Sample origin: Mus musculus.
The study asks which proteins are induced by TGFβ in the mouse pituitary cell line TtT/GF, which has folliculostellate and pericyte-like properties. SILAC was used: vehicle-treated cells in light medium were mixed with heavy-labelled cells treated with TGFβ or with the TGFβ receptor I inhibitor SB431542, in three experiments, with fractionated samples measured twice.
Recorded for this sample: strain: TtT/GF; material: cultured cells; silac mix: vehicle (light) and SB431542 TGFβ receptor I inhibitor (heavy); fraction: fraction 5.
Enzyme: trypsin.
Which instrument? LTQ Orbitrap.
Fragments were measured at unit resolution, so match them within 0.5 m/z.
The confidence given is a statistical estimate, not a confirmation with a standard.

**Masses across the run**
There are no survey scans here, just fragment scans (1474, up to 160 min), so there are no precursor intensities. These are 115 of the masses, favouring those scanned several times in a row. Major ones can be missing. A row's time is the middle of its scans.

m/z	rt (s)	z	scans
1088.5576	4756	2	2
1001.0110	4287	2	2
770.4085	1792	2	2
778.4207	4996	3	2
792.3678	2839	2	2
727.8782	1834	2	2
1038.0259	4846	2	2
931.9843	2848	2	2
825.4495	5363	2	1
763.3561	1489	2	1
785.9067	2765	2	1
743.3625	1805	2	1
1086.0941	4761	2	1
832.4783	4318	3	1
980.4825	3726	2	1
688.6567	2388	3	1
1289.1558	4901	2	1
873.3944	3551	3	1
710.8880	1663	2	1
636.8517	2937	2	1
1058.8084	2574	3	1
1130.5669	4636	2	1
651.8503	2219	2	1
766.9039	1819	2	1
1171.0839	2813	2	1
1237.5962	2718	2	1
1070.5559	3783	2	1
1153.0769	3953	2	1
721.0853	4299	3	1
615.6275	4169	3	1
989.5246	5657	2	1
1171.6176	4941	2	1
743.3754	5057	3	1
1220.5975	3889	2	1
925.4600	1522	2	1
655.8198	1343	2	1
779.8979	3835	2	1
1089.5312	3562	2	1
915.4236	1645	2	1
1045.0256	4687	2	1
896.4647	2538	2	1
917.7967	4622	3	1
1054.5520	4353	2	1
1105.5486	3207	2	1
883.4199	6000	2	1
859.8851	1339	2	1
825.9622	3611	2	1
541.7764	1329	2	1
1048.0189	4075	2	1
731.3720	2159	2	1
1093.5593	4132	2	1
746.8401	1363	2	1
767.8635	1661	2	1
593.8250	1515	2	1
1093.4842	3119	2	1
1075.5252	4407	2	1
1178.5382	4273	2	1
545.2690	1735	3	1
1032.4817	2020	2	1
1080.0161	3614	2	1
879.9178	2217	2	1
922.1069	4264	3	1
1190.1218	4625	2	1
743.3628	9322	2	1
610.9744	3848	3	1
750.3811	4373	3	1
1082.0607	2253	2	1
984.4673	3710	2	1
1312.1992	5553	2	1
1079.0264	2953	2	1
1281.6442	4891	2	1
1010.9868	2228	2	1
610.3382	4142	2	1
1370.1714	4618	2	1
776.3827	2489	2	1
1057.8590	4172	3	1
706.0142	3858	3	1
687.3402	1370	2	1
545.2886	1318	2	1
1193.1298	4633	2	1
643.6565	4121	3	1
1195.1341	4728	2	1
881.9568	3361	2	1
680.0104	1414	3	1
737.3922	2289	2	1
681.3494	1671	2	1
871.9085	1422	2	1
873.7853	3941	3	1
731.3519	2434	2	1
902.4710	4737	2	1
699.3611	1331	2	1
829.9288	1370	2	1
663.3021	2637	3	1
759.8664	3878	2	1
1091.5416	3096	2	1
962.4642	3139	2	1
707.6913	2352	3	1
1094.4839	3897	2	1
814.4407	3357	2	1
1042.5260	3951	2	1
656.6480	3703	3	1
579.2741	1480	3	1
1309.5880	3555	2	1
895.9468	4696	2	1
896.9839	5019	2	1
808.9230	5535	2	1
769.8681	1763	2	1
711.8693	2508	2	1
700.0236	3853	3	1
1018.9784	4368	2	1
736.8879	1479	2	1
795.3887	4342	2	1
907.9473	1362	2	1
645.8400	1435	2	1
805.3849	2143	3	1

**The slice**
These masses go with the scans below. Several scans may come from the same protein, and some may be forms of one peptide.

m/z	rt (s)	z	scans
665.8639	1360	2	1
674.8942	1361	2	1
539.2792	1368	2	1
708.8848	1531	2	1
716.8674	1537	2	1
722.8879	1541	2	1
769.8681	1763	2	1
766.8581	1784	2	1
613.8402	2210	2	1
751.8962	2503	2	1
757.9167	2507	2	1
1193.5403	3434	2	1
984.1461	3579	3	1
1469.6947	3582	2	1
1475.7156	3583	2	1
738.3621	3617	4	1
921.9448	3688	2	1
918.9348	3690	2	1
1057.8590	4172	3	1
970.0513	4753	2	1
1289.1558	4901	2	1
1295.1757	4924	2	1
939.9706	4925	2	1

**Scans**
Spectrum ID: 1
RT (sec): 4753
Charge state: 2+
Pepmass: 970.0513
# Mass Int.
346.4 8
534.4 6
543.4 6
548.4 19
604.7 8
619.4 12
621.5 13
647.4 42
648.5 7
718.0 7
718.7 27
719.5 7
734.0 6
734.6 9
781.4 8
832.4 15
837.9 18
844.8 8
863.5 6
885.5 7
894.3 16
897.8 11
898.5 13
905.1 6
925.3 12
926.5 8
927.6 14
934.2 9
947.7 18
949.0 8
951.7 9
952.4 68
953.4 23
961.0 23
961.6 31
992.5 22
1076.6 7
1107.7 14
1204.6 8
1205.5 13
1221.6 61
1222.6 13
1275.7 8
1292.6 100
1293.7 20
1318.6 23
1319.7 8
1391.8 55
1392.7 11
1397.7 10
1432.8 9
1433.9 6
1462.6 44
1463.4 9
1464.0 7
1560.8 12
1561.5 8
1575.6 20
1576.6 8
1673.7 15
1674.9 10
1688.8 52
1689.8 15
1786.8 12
Suggested sequence: HILLAVANDEELNQLLK[Label:13C(6)]
Match confidence: high, 99%
Competing matches: none in contention
Source protein: Core histone macro-H2A.1 (Macroh2a1, Q9QZQ8) (or a close relative)
Matched peaks: {"y11": 1292.6, "y10": 1221.6, "y12": 1391.8, "y15": 1688.8, "y13": 1462.6, "b6": 647.4, "b7": 718.7, "precursor-H2O 2+": 961.0, "b12": 1318.6, "y8": 992.5, "y11 M+1": 1293.7, "y14": 1575.6, "b5": 548.4, "b9": 947.7, "y15 M+1": 1689.8, "b15": 1673.7, "b8": 832.4, "y9": 1107.7, "b11": 1205.5, "y10 M+1": 1222.6, "y5": 621.5, "a6": 619.4, "b14": 1560.8, "b16": 1786.8, "y12 M+1": 1392.7, "b13": 1432.8, "y6": 734.6, "y10-NH3": 1204.6, "b12 M+1": 1319.7, "b3-H2O": 346.4, "y14 M+1": 1576.6, "y15 2+": 844.8, "b6 M+1": 648.5, "b7 M+1": 719.5, "b10": 1076.6, "y7": 863.5, "b13 M+1": 1433.9}

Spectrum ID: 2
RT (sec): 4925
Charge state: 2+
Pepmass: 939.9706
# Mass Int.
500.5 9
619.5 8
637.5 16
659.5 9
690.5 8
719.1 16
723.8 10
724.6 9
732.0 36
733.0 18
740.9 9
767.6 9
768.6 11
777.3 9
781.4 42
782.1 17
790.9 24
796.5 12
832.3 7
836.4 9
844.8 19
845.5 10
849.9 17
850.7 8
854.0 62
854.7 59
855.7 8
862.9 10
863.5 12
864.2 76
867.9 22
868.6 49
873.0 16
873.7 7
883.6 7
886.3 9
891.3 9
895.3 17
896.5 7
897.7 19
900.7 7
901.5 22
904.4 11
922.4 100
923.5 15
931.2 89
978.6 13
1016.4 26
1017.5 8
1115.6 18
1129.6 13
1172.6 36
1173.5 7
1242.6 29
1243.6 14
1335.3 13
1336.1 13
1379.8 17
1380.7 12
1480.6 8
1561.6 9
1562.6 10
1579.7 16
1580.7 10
Suggested sequence: GDLEEYGHDLLHTVFK[Label:13C(6)]
Match confidence: high, 99%
Competing matches: none in contention
Source protein: Nicotinamide phosphoribosyltransferase (Nampt, Q99KQ4)
Matched peaks: {"precursor-H2O 2+": 931.2, "b15 2+": 864.2, "y14 2+": 854.0, "y10": 1172.6, "b11": 1242.6, "b9": 1016.4, "b8": 901.5, "y9": 1115.6, "b12": 1379.8, "b14": 1579.7, "y5": 637.5, "b11 M+1": 1243.6, "y8": 978.6, "b10": 1129.6, "y7": 863.5, "b12 M+1": 1380.7, "b14 M+1": 1580.7, "y4": 500.5, "b13": 1480.6, "y5-H2O": 619.5, "b9 M+1": 1017.5, "b8-H2O": 883.6, "y10 M+1": 1173.5}

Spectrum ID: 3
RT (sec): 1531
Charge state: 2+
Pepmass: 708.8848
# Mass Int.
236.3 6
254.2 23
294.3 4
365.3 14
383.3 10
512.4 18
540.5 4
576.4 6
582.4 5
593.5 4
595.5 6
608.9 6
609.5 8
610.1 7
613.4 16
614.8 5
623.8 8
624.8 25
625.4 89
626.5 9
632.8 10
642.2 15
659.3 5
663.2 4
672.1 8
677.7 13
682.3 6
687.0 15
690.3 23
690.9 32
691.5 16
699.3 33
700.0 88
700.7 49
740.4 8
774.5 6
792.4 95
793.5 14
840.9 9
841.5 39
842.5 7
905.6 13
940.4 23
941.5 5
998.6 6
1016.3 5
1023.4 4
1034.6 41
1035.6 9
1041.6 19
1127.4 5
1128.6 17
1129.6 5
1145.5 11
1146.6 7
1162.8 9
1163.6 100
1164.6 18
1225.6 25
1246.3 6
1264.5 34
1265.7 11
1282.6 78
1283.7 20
Suggested sequence: K[Label:13C(6)]GPSTVTDLEETK[Label:13C(6)]
Match confidence: high, 99%
Competing matches: none in contention
Source protein: AP-2 complex subunit alpha-2 (Ap2a2, P17427)
Matched peaks: {"b11": 1163.6, "b8": 792.4, "y5": 625.4, "precursor-H2O 2+": 700.0, "y12": 1282.6, "precursor-NH3 2+": 700.7, "b10": 1034.6, "y7": 841.5, "b12": 1264.5, "y11": 1225.6, "y2": 254.2, "y8": 940.4, "y12 M+1": 1283.7, "y9": 1041.6, "b11 M+1": 1164.6, "y4": 512.4, "y10": 1128.6, "y11 2+": 613.4, "y12 2+": 642.2, "y3-H2O": 365.3, "b8 M+1": 793.5, "b9": 905.6, "b11-H2O": 1145.5, "b12 2+ or y12-H2O 2+": 632.8, "y3": 383.3, "y5 M+1": 626.5, "b10 M+1": 1035.6, "y6": 740.4, "y7 M+1": 842.5, "b6": 576.4, "b8-H2O": 774.5, "y2-H2O": 236.3, "y10 M+1": 1129.6, "b7-H2O": 659.3, "y8 M+1": 941.5, "b11 2+": 582.4, "y9-H2O": 1023.4}

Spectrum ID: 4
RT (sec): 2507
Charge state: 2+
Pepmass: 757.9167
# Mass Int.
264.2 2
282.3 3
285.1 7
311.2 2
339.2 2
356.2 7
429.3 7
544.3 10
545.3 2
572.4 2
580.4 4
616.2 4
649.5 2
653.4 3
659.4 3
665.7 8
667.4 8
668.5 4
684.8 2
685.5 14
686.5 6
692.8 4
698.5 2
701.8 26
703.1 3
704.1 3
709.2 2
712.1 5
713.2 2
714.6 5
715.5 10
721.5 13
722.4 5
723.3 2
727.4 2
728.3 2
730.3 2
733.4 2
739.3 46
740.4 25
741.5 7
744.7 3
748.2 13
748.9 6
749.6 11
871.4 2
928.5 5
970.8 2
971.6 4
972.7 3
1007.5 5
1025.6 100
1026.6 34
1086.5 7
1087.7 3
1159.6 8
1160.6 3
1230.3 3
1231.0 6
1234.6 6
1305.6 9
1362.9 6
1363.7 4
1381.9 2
Suggested sequence: ANVAK[Label:13C(6)]PGLVDDFEK[Label:13C(6)]
Match confidence: high, 99%
Competing matches: none in contention
Source protein: ATP synthase peripheral stalk subunit d, mitochondrial (Atp5pd, Q9DCX2)
Matched peaks: {"y9": 1025.6, "b8-H2O": 739.3, "y9 M+1": 1026.6, "y4": 544.3, "y12 2+": 665.7, "y10": 1159.6, "b4": 356.2, "b11": 1086.5, "b3": 285.1, "y3": 429.3, "b13": 1362.9, "precursor-H2O 2+": 748.9, "y8": 928.5, "y9-H2O": 1007.5, "b10": 971.6, "b13 M+1": 1363.7, "y10 2+": 580.4, "y5": 659.4, "y10 M+1": 1160.6, "y2": 282.3, "y2-H2O": 264.2, "b4-NH3": 339.2, "y7": 871.4, "y4 M+1": 545.3}

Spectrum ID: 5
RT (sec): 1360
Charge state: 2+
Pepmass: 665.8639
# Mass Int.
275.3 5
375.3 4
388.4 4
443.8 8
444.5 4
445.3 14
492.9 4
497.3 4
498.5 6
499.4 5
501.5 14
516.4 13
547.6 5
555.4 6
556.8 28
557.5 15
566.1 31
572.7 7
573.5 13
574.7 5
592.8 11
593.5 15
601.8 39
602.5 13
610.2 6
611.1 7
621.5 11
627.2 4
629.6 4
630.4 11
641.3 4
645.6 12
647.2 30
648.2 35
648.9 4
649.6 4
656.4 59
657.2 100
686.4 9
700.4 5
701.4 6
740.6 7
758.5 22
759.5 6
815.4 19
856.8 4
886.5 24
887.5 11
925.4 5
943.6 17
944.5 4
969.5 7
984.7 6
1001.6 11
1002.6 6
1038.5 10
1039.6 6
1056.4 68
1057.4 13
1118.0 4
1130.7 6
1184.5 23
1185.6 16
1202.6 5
Suggested sequence: AEEDKLEQIKK
Match confidence: high, 99%
Competing matches: none in contention
Source protein: Prolyl 4-hydroxylase subunit alpha-1 (P4ha1, Q60715)
Matched peaks: {"precursor-H2O 2+": 657.2, "b9": 1056.4, "y9 2+": 566.1, "y7": 886.5, "b10": 1184.5, "y6": 758.5, "b7": 815.4, "b8": 943.6, "b10 M+1": 1185.6, "b4": 445.3, "y8 2+": 501.5, "b9 M+1": 1057.4, "y4": 516.4, "b5": 573.5, "y5": 645.6, "y10-H2O 2+": 621.5, "y10 2+": 630.4, "y8": 1001.6, "y7 M+1": 887.5, "b9-H2O": 1038.5, "b6": 686.4, "y7 2+": 443.8, "y6-H2O": 740.6, "y9": 1130.7, "y8 M+1": 1002.6, "y6 M+1": 759.5, "y8-NH3": 984.7, "b5-H2O": 555.4, "y4-H2O": 498.5, "b8-H2O": 925.4, "y2": 275.3, "b8 M+1": 944.5, "y3": 388.4}

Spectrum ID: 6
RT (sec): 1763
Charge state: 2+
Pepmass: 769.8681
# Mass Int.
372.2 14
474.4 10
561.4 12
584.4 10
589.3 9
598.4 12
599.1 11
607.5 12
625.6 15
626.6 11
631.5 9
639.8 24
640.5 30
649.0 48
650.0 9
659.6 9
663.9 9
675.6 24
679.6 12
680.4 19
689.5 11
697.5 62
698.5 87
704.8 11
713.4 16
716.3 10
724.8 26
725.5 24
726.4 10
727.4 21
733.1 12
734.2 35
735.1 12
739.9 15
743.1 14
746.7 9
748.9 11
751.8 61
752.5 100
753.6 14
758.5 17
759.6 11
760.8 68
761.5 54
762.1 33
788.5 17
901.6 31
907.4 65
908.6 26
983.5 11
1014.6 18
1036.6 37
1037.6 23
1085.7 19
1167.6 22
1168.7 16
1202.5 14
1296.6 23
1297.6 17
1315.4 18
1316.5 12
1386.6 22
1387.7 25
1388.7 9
Suggested sequence: IEEMEMTNSHLAK[Label:13C(6)]
Match confidence: high, 99%
Competing matches: none in contention
Source protein: Leucine-rich repeat flightless-interacting protein 2 (Lrrfip2, Q91WK0)
Matched peaks: {"precursor-H2O 2+": 760.8, "y8": 907.4, "y11 2+": 649.0, "y9": 1036.6, "y8 M+1": 908.6, "y6": 675.6, "y9 M+1": 1037.6, "y11": 1296.6, "b12": 1386.6, "y10": 1167.6, "b11": 1315.4, "y7-H2O": 758.5, "y12 2+": 713.4, "y10 M+1": 1168.7, "b10": 1202.5, "b3": 372.2, "y5": 561.4, "b11 M+1": 1316.5, "y4": 474.4, "y10 2+": 584.4}

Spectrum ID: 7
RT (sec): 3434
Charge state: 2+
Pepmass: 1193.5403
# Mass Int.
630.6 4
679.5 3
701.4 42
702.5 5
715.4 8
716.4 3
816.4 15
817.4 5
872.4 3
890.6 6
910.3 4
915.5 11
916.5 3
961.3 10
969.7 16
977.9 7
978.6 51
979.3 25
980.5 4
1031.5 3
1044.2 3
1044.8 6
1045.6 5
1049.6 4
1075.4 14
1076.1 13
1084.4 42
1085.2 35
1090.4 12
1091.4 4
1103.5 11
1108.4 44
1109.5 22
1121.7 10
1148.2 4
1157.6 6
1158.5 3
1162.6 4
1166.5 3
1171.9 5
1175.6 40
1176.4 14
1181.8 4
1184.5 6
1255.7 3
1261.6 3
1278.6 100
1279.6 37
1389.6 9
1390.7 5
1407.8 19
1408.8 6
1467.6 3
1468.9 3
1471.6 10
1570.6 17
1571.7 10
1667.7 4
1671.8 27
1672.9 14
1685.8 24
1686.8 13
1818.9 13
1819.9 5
Suggested sequence: AFPDHFTYEPHEVDATQGYR[Label:13C(6)]
Match confidence: high, 99%
Competing matches: none in contention
Source protein: Glycogen [starch] synthase, muscle (Gys1, Q9Z1E4)
Matched peaks: {"y11": 1278.6, "y16 2+": 978.6, "b9": 1108.4, "y18 2+": 1084.4, "y6": 701.4, "y11 M+1": 1279.6, "y14": 1671.8, "b14": 1685.8, "b9 M+1": 1109.5, "y12": 1407.8, "y13 or b13": 1570.6, "b7 or y7": 816.4, "y14 M+1": 1672.9, "b14 M+1": 1686.8, "y15": 1818.9, "b9-H2O": 1090.4, "y8": 915.5, "b19 2+": 1103.5, "b12": 1471.6, "b8-H2O": 961.3, "y12-H2O": 1389.6, "b6": 715.4, "y12 M+1": 1408.8, "precursor-H2O 2+": 1184.5, "y6 M+1": 702.5, "y15 M+1": 1819.9, "b14-H2O": 1667.7, "b9-H2O M+1": 1091.4, "y8 M+1": 916.5, "y11-NH3": 1261.6, "b6 M+1": 716.4}

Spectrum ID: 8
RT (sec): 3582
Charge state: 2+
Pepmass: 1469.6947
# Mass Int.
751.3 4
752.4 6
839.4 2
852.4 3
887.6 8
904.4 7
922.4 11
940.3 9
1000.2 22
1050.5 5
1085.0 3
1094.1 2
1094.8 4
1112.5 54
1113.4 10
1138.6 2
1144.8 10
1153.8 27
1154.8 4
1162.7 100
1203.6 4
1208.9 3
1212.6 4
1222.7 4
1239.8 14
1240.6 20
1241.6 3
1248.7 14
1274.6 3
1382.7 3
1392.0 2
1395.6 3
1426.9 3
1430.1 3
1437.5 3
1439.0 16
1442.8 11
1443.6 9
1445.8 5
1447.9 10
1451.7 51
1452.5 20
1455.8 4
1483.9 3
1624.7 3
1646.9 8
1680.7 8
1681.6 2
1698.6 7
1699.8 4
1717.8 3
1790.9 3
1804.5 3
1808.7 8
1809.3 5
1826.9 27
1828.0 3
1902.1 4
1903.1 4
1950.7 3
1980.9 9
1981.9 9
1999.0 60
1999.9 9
Suggested sequence: LSLEGDHSTPPSAYGSVKPYTNFDAER
Match confidence: high, 99%
Competing matches: none in contention
Source protein: Annexin A2 (Anxa2, P07356)
Matched peaks: {"y21 2+": 1162.7, "y18": 1999.0, "y9": 1112.5, "y21-H2O 2+": 1153.8, "b18": 1826.9, "y18 2+": 1000.2, "y10": 1240.6, "y23 2+": 1248.7, "y23-H2O 2+": 1239.8, "b9-H2O": 922.4, "y9 M+1": 1113.4, "y18-H2O M+1": 1981.9, "b9": 940.3, "y18 M+1": 1999.9, "y18-H2O": 1980.9, "y14": 1646.9, "b7": 752.4, "y19 2+": 1050.5, "b14": 1455.8, "y15-H2O": 1699.8, "y6": 751.3, "b12-H2O": 1203.6, "b18 M+1": 1828.0, "b13-H2O": 1274.6, "y10 M+1": 1241.6, "y7": 852.4, "y15": 1717.8, "y20 2+": 1094.1, "b8": 839.4}

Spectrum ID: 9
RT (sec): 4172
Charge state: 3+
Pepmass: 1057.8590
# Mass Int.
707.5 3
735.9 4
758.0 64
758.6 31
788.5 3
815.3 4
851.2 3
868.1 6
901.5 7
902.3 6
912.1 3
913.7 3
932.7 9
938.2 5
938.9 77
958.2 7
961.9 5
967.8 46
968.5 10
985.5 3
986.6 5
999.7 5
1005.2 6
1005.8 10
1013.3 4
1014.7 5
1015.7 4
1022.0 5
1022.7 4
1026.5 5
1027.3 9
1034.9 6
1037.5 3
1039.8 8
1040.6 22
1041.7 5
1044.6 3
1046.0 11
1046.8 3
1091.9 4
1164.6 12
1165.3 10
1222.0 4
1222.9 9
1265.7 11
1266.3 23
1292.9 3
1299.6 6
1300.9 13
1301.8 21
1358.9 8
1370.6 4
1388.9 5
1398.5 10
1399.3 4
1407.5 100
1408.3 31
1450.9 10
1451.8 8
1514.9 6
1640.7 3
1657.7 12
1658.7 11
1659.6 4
Suggested sequence: ASLSPDASDFEHITADTPSR[Label:13C(6)]PLSATSNPFK[Label:13C(6)]
Match confidence: fairly high, 90%
Competing matches: none in contention
Source protein: Cytospin-B (Specc1, Q5SXY1)
Matched peaks: {"y26 2+": 1407.5, "y26 3+": 938.9, "y14 2+": 758.0, "y27 3+": 967.8, "b16": 1657.7, "y21 2+": 1164.6, "b16 M+1": 1658.7, "y23 2+": 1265.7, "y27 2+": 1450.9, "y25 2+": 1358.9, "y17 2+": 901.5, "y14": 1514.9, "y19 2+": 1026.5, "y22 2+": 1222.0, "b13": 1370.6, "y16 2+": 851.2, "y13 2+": 707.5}

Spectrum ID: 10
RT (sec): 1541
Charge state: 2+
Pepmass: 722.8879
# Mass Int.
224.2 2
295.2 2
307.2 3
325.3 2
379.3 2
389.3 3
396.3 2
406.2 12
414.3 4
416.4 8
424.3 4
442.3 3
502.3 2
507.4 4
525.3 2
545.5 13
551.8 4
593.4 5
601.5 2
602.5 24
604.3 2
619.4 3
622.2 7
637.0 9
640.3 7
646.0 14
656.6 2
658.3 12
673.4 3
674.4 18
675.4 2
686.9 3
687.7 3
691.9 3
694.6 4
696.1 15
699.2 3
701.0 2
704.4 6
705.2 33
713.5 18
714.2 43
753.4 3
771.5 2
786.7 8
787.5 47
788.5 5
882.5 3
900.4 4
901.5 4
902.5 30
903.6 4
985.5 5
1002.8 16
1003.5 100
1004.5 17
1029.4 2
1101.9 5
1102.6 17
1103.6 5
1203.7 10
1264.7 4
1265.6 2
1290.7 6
Suggested sequence: GPSTVTDLEETK[Label:13C(6)]R[Label:13C(6)]
Match confidence: high, 99%
Competing matches: none in contention
Source protein: AP-2 complex subunit alpha-2 (Ap2a2, P17427)
Matched peaks: {"y8": 1003.5, "y6": 787.5, "precursor-H2O 2+": 714.2, "y7": 902.5, "y10 2+": 602.5, "y5": 674.4, "y9": 1102.6, "y8 M+1": 1004.5, "y11 2+": 646.0, "y4": 545.5, "b7": 658.3, "y10": 1203.7, "y11-H2O 2+": 637.0, "y3": 416.4, "b7-H2O": 640.3, "y11": 1290.7, "y6 M+1": 788.5, "y8-H2O": 985.5, "y9 M+1": 1103.6, "b5-H2O": 424.3, "y7 M+1": 903.6, "b9": 900.4, "y9 2+": 551.8, "b12": 1264.7, "a5": 414.3, "y12 2+": 694.6, "b5": 442.3, "b8-H2O": 753.4, "b9-H2O": 882.5, "b4-H2O": 325.3, "y8 2+": 502.3, "b10": 1029.4, "b6-H2O": 525.3, "y5 M+1": 675.4, "b3-H2O": 224.2, "b12 M+1": 1265.6, "b8": 771.5}

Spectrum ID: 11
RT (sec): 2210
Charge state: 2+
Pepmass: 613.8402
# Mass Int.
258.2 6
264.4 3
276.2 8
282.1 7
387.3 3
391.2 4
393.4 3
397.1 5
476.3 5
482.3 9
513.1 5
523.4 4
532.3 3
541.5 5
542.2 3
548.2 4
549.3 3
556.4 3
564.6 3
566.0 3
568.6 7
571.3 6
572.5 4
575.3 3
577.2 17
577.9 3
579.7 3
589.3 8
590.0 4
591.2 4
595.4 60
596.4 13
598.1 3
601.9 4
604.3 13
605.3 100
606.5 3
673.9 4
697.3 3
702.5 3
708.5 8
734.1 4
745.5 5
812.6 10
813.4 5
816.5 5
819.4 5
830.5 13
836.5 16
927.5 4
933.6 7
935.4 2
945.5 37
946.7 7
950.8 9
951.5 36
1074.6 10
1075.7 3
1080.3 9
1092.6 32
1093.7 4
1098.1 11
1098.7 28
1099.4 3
Suggested sequence: QFGIVTIGEEK[Label:13C(6)]
Match confidence: low, 45%
Competing matches: none in contention
Source protein: Neuronal membrane glycoprotein M6-a (Gpm6a, P35802), if the peptide is right
Matched peaks: {"precursor-H2O 2+": 605.3, "b9": 945.5, "y9": 951.5, "y10": 1098.7, "b10": 1074.6, "b2": 276.2, "y2": 282.1, "y9-H2O": 933.6, "b2-H2O": 258.2, "y9 2+": 476.3, "b8": 816.5, "b9-H2O": 927.5, "y7 2+": 391.2, "b10 M+1": 1075.7}

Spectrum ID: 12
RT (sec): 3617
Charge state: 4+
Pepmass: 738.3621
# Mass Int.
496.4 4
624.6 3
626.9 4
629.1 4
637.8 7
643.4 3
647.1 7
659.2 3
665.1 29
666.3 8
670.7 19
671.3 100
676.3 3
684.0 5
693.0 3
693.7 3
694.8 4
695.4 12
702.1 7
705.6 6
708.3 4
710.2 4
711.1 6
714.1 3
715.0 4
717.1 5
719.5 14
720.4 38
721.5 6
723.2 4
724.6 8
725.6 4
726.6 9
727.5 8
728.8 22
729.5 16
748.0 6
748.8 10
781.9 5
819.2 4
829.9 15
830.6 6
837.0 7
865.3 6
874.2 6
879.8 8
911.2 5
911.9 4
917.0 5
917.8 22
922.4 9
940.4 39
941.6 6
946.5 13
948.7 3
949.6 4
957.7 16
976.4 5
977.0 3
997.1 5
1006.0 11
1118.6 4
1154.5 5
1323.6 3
Suggested sequence: LSLEGDHSTPPSAYGSVK[Label:13C(6)]PYTNFDAER[Label:13C(6)]
Match confidence: high, 99%
Competing matches: none in contention
Source protein: Annexin A2 (Anxa2, P07356)
Matched peaks: {"y18 3+": 671.3, "b9": 940.4, "y12 2+": 720.4, "y18-H2O 3+": 665.1, "y25 3+": 917.8, "b14 2+": 728.8, "y17 2+": 957.7, "y14 2+": 829.9, "b14-H2O 2+": 719.5, "y26 3+": 946.5, "y18 2+": 1006.0, "y13 2+": 748.8, "b9-H2O": 922.4, "y24 3+": 879.8, "b9 M+1": 941.6, "b22 2+": 1154.5, "b18 2+": 917.0, "y9": 1118.6, "y5": 643.4}

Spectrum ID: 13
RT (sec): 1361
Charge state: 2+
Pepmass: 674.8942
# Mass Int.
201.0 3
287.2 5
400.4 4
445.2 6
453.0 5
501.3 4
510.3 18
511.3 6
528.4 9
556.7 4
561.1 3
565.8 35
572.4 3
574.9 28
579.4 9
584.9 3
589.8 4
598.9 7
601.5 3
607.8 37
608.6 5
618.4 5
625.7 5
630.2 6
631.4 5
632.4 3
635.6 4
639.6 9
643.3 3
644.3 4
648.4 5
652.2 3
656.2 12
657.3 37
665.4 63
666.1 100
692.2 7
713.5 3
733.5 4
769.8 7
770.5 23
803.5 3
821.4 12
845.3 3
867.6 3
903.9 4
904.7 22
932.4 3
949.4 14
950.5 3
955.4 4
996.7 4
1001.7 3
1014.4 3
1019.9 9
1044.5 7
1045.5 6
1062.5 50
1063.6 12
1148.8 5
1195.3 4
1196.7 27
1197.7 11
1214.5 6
Against scan 5, the neutral mass is about 18.06 Da heavier. Shared peaks include that scan's b4. Shifted by that mass, divided by the ion's charge: scan 5's y7 to 904.7, y7 2+ to 453.0, y8 to 1019.9, y9 to 1148.8, y9 2+ to 574.9.
Suggested sequence: AEEDK[Label:13C(6)]LEQIK[Label:13C(6)]K[Label:13C(6)]
Match confidence: high, 99%
Competing matches: none in contention
Source protein: Prolyl 4-hydroxylase subunit alpha-1 (P4ha1, Q60715)
Matched peaks: {"precursor-H2O 2+": 666.1, "b9": 1062.5, "y5": 657.3, "y9-H2O 2+": 565.8, "y9 2+": 574.9, "b10": 1196.7, "y6": 770.5, "y7": 904.7, "y4-H2O or y8 2+": 510.3, "b8": 949.4, "b9 M+1": 1063.6, "b7": 821.4, "b10 M+1": 1197.7, "y10 2+ or y5-H2O": 639.6, "y8": 1019.9, "b5": 579.4, "y4": 528.4, "b6": 692.2, "b9-H2O": 1044.5, "b4": 445.2, "y2": 287.2, "y7 2+": 453.0, "y9": 1148.8, "y3": 400.4, "b7-H2O": 803.5, "b5-H2O": 561.1, "b8-NH3": 932.4, "b2": 201.0, "y8-H2O": 1001.7, "b8 M+1": 950.5}

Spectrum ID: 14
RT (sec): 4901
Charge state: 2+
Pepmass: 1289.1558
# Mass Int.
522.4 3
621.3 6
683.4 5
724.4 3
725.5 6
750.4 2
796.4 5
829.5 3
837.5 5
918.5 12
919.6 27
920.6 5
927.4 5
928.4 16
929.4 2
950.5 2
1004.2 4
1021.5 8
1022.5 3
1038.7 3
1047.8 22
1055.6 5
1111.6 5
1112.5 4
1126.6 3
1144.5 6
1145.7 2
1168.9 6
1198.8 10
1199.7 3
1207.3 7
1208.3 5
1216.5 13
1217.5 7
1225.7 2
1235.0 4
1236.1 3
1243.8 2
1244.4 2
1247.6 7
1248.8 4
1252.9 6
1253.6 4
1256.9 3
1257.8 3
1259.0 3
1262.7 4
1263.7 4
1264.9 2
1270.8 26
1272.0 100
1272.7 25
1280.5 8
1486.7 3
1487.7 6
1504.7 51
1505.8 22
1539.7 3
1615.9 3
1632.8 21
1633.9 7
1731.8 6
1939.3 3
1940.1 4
Suggested sequence: QLLESFQVKPC[Carbamidomethyl]PEAISEVFNNK
Match confidence: high, 99%
Competing matches: none in contention
Source protein: CD9 antigen (Cd9, P40240)
Matched peaks: {"y13": 1504.7, "y18 2+": 1047.8, "y13 M+1": 1505.8, "y14": 1632.8, "b8-NH3": 928.4, "precursor-H2O 2+": 1280.5, "y9": 1021.5, "y14 M+1": 1633.9, "y11": 1247.6, "y5": 621.3, "y15": 1731.8, "y13-NH3": 1487.7, "y7": 837.5, "b8-H2O": 927.4, "b9-H2O": 1055.6, "y17 2+": 1004.2, "y11 M+1": 1248.8, "y14-NH3": 1615.9, "y4": 522.4, "b13-NH3": 1539.7, "b7-NH3": 829.5, "y13-H2O": 1486.7, "y9 M+1": 1022.5, "y8": 950.5, "b8-NH3 M+1": 929.4, "y6": 750.4}

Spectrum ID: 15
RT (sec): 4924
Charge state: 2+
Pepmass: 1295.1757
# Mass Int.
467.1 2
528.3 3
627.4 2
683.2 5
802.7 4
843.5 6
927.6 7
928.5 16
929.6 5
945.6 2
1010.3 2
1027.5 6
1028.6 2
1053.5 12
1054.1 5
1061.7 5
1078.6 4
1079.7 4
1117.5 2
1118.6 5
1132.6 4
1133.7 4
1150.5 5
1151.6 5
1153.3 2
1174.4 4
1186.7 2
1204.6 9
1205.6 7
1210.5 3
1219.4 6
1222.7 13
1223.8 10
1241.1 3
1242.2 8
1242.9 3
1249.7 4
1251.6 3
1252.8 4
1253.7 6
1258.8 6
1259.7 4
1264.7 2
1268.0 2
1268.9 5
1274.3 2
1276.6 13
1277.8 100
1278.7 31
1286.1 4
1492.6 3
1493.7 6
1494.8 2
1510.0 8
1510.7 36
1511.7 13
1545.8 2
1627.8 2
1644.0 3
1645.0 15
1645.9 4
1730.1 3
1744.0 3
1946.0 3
Compared with scan 14, this peptide measures about 12.04 Da heavier. Moved by the same mass, divided by the ion's charge: scan 14's y14 to 1645.0, y15 to 1744.0, y18 2+ to 1053.5.
Suggested sequence: QLLESFQVK[Label:13C(6)]PC[Carbamidomethyl]PEAISEVFNNK[Label:13C(6)]
Match confidence: high, 99%
Competing matches: none in contention
Source protein: CD9 antigen (Cd9, P40240)
Matched peaks: {"y13": 1510.7, "b8-NH3": 928.5, "y14": 1645.0, "y13 M+1": 1511.7, "y18 2+": 1053.5, "y9": 1027.5, "y7": 843.5, "y11": 1253.7, "y13-NH3": 1493.7, "b9-H2O": 1061.7, "b8-NH3 M+1": 929.6, "b9": 1079.7, "y14 M+1": 1645.9, "y15": 1744.0, "y4": 528.3, "b17-NH3": 1946.0, "y9 M+1": 1028.6, "y14-NH3": 1627.8, "b13-NH3": 1545.8, "y5": 627.4, "y13-NH3 M+1": 1494.8, "b8": 945.6}

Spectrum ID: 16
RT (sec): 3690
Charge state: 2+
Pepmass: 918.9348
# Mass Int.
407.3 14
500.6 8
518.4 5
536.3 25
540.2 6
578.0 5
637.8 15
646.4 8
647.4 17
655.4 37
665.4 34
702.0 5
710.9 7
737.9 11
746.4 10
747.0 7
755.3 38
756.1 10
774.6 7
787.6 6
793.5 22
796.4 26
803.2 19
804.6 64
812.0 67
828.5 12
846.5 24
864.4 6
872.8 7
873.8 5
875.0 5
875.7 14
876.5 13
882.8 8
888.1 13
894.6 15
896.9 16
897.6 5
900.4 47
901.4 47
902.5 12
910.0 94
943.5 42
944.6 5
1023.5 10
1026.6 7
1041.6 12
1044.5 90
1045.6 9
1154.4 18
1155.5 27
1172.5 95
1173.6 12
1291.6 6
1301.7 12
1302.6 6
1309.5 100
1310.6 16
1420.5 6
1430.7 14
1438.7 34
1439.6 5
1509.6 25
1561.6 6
Suggested sequence: TLIAEHQTFMEEMTR
Match confidence: high, 99%
Competing matches: none in contention
Source protein: Dystonin (Dst, Q91ZU6)
Matched peaks: {"y10": 1309.5, "y9": 1172.5, "precursor-H2O 2+": 910.0, "y8": 1044.5, "y13 2+": 812.0, "y7": 943.5, "y12 2+": 755.3, "y10 2+": 655.4, "b6 or y5": 665.4, "y11": 1438.7, "y9-NH3 or b10-NH3": 1155.5, "y6": 796.4, "y4": 536.3, "y12": 1509.6, "b7": 793.5, "b6-H2O": 647.4, "y10 M+1": 1310.6, "b8": 894.6, "b12": 1430.7, "y3": 407.3, "b8-H2O": 876.5, "b11": 1301.7, "b9": 1041.6, "y9 M+1": 1173.6, "y12-H2O 2+": 746.4, "b9-H2O": 1023.5, "y8 M+1": 1045.6, "y10-H2O 2+": 646.4, "y8-H2O": 1026.6, "y11-H2O 2+": 710.9, "y10-H2O": 1291.6, "y11-H2O": 1420.5, "b11 M+1": 1302.6, "y4-H2O": 518.4, "y7 M+1": 944.6, "y11 M+1": 1439.6}

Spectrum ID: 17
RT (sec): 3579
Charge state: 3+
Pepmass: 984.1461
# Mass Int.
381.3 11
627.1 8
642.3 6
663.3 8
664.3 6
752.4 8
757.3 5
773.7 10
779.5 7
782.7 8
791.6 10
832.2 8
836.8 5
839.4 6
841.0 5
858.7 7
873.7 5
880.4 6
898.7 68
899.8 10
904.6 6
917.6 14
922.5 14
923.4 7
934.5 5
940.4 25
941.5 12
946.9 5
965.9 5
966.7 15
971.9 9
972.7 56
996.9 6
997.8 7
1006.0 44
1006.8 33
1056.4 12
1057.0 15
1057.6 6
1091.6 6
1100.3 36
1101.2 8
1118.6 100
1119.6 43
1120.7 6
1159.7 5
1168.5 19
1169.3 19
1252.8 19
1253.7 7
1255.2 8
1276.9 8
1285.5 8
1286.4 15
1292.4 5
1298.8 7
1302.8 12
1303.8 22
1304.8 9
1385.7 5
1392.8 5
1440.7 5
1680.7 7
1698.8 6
Same neutral mass as scan 12, at another charge. Shared peaks include that scan's b9, y9 and y18 2+.
Suggested sequence: LSLEGDHSTPPSAYGSVK[Label:13C(6)]PYTNFDAER[Label:13C(6)]
Match confidence: fairly high, 90%
Competing matches: none in contention
Source protein: Annexin A2 (Anxa2, P07356)
Matched peaks: {"y9": 1118.6, "y18 2+": 1006.0, "y9 M+1": 1119.6, "y20 2+": 1100.3, "b9": 940.4, "y21 2+": 1168.5, "y10": 1252.8, "y19 2+": 1057.0, "b9-H2O": 922.5, "b9 M+1": 941.5, "y3": 381.3, "b16-H2O 2+": 791.6, "b7": 752.4, "b24-H2O 2+": 1276.9, "b24 2+": 1285.5, "y10 2+": 627.1, "y21 3+": 779.5, "y10 M+1": 1253.7, "b9-H2O M+1": 923.4, "b8": 839.4, "b17": 1698.8, "y6": 757.3, "b26 2+": 1385.7, "b17-H2O 2+": 841.0, "y21-H2O 2+": 1159.7}

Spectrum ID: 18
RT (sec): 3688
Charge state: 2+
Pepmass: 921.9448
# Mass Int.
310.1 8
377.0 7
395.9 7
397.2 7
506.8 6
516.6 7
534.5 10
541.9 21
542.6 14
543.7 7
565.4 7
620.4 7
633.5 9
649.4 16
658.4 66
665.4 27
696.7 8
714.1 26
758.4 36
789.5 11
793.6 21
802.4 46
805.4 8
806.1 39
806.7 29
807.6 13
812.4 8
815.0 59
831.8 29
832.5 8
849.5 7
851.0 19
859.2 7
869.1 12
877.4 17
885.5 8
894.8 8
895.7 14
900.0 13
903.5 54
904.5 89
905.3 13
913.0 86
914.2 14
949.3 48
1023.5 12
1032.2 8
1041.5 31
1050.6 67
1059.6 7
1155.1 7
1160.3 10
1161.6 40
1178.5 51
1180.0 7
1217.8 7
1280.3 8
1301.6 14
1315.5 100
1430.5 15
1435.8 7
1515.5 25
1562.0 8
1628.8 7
Against scan 16, the neutral mass is about 6.02 Da heavier. Shared peaks include scan 16's b7, b9, b11 and b12. Shifted by that mass: scan 16's y6 to 802.4, y7 to 949.3, y8 to 1050.6, y9 to 1178.5, y10 to 1315.5.
Suggested sequence: TLIAEHQTFMEEMTR[Label:13C(6)]
Match confidence: high, 99%
Competing matches: none in contention
Source protein: Dystonin (Dst, Q91ZU6)
Matched peaks: {"y10": 1315.5, "precursor-H2O 2+": 913.0, "y8": 1050.6, "y10 2+": 658.4, "y13 2+": 815.0, "y9": 1178.5, "y7": 949.3, "y6": 802.4, "y13-H2O 2+": 806.1, "y12 2+": 758.4, "b9": 1041.5, "b14 2+": 831.8, "b6": 665.4, "y11-H2O 2+": 714.1, "y12": 1515.5, "b7": 793.6, "b8-NH3": 877.4, "y10-H2O 2+": 649.4, "b12": 1430.5, "b11": 1301.6, "b9-H2O": 1023.5, "b3-H2O": 310.1, "y8-H2O 2+": 516.6, "y13": 1628.8}

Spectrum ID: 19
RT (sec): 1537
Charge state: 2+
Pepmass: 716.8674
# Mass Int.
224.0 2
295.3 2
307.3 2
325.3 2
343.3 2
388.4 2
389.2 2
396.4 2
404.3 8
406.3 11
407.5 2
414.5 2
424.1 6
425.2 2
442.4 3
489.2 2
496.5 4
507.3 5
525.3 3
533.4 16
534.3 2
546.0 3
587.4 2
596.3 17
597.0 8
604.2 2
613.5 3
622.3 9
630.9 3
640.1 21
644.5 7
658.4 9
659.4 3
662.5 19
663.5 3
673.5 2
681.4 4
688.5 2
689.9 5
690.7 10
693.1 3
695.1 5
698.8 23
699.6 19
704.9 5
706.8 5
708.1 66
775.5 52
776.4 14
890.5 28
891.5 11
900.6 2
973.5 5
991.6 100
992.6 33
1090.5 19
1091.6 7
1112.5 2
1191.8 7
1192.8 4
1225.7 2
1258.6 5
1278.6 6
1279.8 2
Relative to scan 10, this peptide measures about 12.04 Da lighter. The peaks in common include that scan's b5, b7 and b9. Moved by the same mass: scan 10's y3 to 404.3, y4 to 533.4, y5 to 662.5, y6 to 775.5, y7 to 890.5.
Suggested sequence: GPSTVTDLEETKR
Match confidence: high, 99%
Competing matches: none in contention
Source protein: AP-2 complex subunit alpha-2 (Ap2a2, P17427)
Matched peaks: {"y8": 991.6, "precursor-H2O 2+": 708.1, "y6": 775.5, "y8 M+1": 992.6, "y7": 890.5, "y11 2+": 640.1, "y9": 1090.5, "y5": 662.5, "y10 2+": 596.3, "y4": 533.4, "y6 M+1": 776.4, "y7 M+1": 891.5, "b7": 658.4, "y3": 404.3, "y9 M+1": 1091.6, "y10": 1191.8, "y5-H2O": 644.5, "y11": 1278.6, "b12": 1258.6, "y8-H2O": 973.5, "y8 2+": 496.5, "y10 M+1": 1192.8, "b5": 442.4, "y5 M+1": 663.5, "b7 M+1": 659.4, "y9 2+": 546.0, "b6-H2O": 525.3, "y11 M+1": 1279.8, "y12 2+": 688.5, "y4 M+1": 534.3, "b4-H2O": 325.3, "b9": 900.6, "b3-H2O": 224.0, "b4": 343.3}

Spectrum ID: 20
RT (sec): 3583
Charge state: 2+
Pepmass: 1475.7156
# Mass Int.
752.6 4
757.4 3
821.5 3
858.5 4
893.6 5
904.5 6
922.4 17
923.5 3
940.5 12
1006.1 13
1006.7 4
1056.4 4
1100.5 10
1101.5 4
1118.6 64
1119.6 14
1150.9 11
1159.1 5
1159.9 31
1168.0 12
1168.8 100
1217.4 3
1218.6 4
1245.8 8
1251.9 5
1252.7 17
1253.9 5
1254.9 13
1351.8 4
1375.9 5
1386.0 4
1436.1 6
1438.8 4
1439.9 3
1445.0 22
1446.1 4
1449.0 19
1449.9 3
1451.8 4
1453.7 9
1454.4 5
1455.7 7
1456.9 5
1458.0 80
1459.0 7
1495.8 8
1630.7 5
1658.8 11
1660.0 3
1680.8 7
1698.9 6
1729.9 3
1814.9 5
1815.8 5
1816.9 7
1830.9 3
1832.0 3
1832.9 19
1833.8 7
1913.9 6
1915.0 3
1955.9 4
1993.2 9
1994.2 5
Same neutral mass as scan 17, at another charge and at about the same time. Shared peaks include that scan's b9, b17, y6, y9, y10, y18 2+ and y21 2+.
Suggested sequence: LSLEGDHSTPPSAYGSVK[Label:13C(6)]PYTNFDAER[Label:13C(6)]
Match confidence: high, 99%
Competing matches: none in contention
Source protein: Annexin A2 (Anxa2, P07356)
Matched peaks: {"y21 2+": 1168.8, "y9": 1118.6, "y21-H2O 2+": 1159.9, "b18": 1832.9, "y10": 1252.7, "b9-H2O": 922.4, "y9 M+1": 1119.6, "y23 2+": 1254.9, "y18 2+": 1006.1, "b9": 940.5, "y14": 1658.8, "y9-H2O or y20 2+": 1100.5, "y13": 1495.8, "y23-H2O 2+": 1245.8, "b14": 1455.7, "b17-H2O": 1680.8, "b18 M+1": 1833.8, "y16": 1816.9, "b17": 1698.9, "y17": 1913.9, "b18-H2O": 1814.9, "y10 M+1": 1253.9, "y25 2+": 1375.9, "b14 M+1": 1456.9, "y7": 858.5, "y12": 1438.8, "y11": 1351.8, "y12 M+1": 1439.9, "y15": 1729.9, "y6": 757.4, "y17 M+1": 1915.0, "y14 M+1": 1660.0}

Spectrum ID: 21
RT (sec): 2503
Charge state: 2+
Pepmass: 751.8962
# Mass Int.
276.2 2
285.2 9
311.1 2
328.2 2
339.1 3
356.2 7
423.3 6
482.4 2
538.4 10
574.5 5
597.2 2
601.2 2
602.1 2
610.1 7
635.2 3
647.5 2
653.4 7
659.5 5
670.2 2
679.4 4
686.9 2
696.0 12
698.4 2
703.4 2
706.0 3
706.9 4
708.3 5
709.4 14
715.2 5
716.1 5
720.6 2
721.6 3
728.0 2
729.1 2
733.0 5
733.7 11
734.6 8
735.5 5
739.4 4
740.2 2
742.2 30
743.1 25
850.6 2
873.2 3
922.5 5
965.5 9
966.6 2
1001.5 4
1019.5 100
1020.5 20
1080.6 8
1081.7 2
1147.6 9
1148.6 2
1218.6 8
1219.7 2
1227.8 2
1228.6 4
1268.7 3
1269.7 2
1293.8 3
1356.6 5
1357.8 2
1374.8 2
Against scan 4, the neutral mass is about 12.04 Da lighter. The peaks in common include scan 4's b3 and b4. Moved by the same mass, divided by the ion's charge: scan 4's y10 to 1147.6, y10 2+ to 574.5, y12 2+ to 659.5.
Suggested sequence: ANVAKPGLVDDFEK
Match confidence: high, 99%
Competing matches: none in contention
Source protein: ATP synthase peripheral stalk subunit d, mitochondrial (Atp5pd, Q9DCX2)
Matched peaks: {"y9": 1019.5, "y9 M+1": 1020.5, "y4": 538.4, "b3": 285.2, "b10": 965.5, "y10": 1147.6, "b11": 1080.6, "y11": 1218.6, "b4": 356.2, "y11 2+": 610.1, "y5": 653.4, "y3": 423.3, "y12 2+": 659.5, "y8": 922.5, "b13": 1356.6, "y10 2+": 574.5, "y9-H2O": 1001.5, "b4-NH3": 339.1, "b13 M+1": 1357.8, "b10 M+1": 966.6, "y11 M+1": 1219.7, "y2": 276.2, "y10 M+1": 1148.6, "b11 M+1": 1081.7}

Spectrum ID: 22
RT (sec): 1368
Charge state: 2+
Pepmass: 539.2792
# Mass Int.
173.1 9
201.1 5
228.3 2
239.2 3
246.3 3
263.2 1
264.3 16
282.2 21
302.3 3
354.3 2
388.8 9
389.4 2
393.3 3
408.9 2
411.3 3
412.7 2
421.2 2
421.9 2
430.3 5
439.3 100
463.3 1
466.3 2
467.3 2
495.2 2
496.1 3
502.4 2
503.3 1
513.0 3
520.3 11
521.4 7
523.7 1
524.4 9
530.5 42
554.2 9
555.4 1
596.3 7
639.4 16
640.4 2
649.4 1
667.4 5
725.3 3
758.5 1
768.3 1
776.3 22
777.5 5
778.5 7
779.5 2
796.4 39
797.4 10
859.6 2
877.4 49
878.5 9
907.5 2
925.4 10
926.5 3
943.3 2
Suggested sequence: SITHDIEEK[Label:13C(6)]
Match confidence: high, 99%
Competing matches: none in contention
Source protein: Septin-9 (Septin9, Q80UG5)
Matched peaks: {"y7 2+ or b4": 439.3, "y7": 877.4, "precursor-H2O 2+": 530.5, "b7": 796.4, "y6": 776.3, "y2": 282.2, "y5": 639.4, "b7 M+1": 797.4, "b8": 925.4, "y4": 524.4, "a2": 173.1, "y7 M+1": 878.5, "y6 2+": 388.8, "b5": 554.2, "b7-H2O": 778.5, "b2": 201.1, "b6": 667.4, "y6 M+1": 777.5, "b3": 302.3, "y3-H2O": 393.3, "b8 M+1": 926.5, "y5 M+1": 640.4, "b8-H2O": 907.5, "b4-H2O": 421.2, "b7-H2O M+1": 779.5, "b5 M+1": 555.4}

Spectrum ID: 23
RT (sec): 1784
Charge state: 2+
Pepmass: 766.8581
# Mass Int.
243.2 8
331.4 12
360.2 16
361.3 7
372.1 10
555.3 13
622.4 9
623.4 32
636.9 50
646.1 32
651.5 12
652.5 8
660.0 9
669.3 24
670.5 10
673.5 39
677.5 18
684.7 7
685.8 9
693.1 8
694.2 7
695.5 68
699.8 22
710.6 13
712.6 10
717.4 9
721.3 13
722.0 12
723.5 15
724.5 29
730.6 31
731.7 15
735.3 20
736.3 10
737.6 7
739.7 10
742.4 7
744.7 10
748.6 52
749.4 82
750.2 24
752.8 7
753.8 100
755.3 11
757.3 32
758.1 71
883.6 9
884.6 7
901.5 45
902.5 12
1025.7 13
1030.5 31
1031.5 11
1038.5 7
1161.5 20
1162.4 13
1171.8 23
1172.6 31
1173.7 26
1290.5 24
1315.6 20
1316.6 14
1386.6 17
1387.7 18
Relative to scan 6, this peptide measures about 6.02 Da lighter. Shared peaks include that scan's b3, b11 and b12. Shifted by that mass: that scan's y5 to 555.3, y6 to 669.3, y8 to 901.5, y9 to 1030.5, y10 to 1161.5.
Suggested sequence: IEEMEMTNSHLAK
Match confidence: high, 99%
Competing matches: none in contention
Source protein: Leucine-rich repeat flightless-interacting protein 2 (Lrrfip2, Q91WK0)
Matched peaks: {"precursor-H2O 2+": 758.1, "y8": 901.5, "y11 2+": 646.1, "y9": 1030.5, "y6": 669.3, "y11": 1290.5, "a6": 735.3, "b11": 1315.6, "y10": 1161.5, "b12 M+1": 1387.7, "b12": 1386.6, "b11 M+1": 1316.6, "y12 2+": 710.6, "y10 M+1": 1162.4, "y5": 555.3, "y8 M+1": 902.5, "y3": 331.4, "y9 M+1": 1031.5, "b3": 372.1, "y6 M+1": 670.5, "b2": 243.2}

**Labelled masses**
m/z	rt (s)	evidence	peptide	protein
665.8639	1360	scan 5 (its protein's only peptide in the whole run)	AEEDKLEQIKK	P4ha1 (rests on one peptide)
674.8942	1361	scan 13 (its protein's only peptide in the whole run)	AEEDK[Label:13C(6)]LEQIK[Label:13C(6)]K[Label:13C(6)]	P4ha1 (rests on one peptide)
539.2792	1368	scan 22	SITHDIEEK[Label:13C(6)]	Septin9
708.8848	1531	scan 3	K[Label:13C(6)]GPSTVTDLEETK[Label:13C(6)]	Ap2a2
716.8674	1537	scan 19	GPSTVTDLEETKR	Ap2a2
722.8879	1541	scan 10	GPSTVTDLEETK[Label:13C(6)]R[Label:13C(6)]	Ap2a2
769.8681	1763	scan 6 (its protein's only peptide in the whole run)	IEEMEMTNSHLAK[Label:13C(6)]	Lrrfip2 (rests on one peptide)
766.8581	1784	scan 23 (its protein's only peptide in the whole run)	IEEMEMTNSHLAK	Lrrfip2 (rests on one peptide)
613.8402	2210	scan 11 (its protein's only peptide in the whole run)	QFGIVTIGEEK[Label:13C(6)] (only a guess)	Gpm6a, if the peptide is right (rests on one peptide)
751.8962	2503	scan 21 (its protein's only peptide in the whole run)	ANVAKPGLVDDFEK	Atp5pd (rests on one peptide)
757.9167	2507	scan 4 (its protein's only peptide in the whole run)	ANVAK[Label:13C(6)]PGLVDDFEK[Label:13C(6)]	Atp5pd (rests on one peptide)
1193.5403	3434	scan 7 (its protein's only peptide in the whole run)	AFPDHFTYEPHEVDATQGYR[Label:13C(6)]	Gys1 (rests on one peptide)
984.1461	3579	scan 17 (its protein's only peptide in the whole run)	LSLEGDHSTPPSAYGSVK[Label:13C(6)]PYTNFDAER[Label:13C(6)]	Anxa2 (rests on one peptide)
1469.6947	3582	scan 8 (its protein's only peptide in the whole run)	LSLEGDHSTPPSAYGSVKPYTNFDAER	Anxa2 (rests on one peptide)
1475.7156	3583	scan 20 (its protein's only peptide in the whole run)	LSLEGDHSTPPSAYGSVK[Label:13C(6)]PYTNFDAER[Label:13C(6)]	Anxa2 (rests on one peptide)
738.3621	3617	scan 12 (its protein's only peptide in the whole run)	LSLEGDHSTPPSAYGSVK[Label:13C(6)]PYTNFDAER[Label:13C(6)]	Anxa2 (rests on one peptide)
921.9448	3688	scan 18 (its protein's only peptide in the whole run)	TLIAEHQTFMEEMTR[Label:13C(6)]	Dst (rests on one peptide)
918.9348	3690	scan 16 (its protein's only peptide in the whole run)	TLIAEHQTFMEEMTR	Dst (rests on one peptide)
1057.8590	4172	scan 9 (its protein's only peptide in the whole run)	ASLSPDASDFEHITADTPSR[Label:13C(6)]PLSATSNPFK[Label:13C(6)]	Specc1 (rests on one peptide)
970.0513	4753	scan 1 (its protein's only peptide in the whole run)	HILLAVANDEELNQLLK[Label:13C(6)]	Macroh2a1 (or a close relative) (rests on one peptide)
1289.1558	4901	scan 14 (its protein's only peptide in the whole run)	QLLESFQVKPC[Carbamidomethyl]PEAISEVFNNK	Cd9 (rests on one peptide)
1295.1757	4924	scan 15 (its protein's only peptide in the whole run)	QLLESFQVK[Label:13C(6)]PC[Carbamidomethyl]PEAISEVFNNK[Label:13C(6)]	Cd9 (rests on one peptide)
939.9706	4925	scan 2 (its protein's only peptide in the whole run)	GDLEEYGHDLLHTVFK[Label:13C(6)]	Nampt (rests on one peptide)

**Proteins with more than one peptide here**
- Scans 3, 10 and 19: 2 peptides of AP-2 complex subunit alpha-2 (Ap2a2, P17427). These scans cover residues 619-632 of its 938 residues.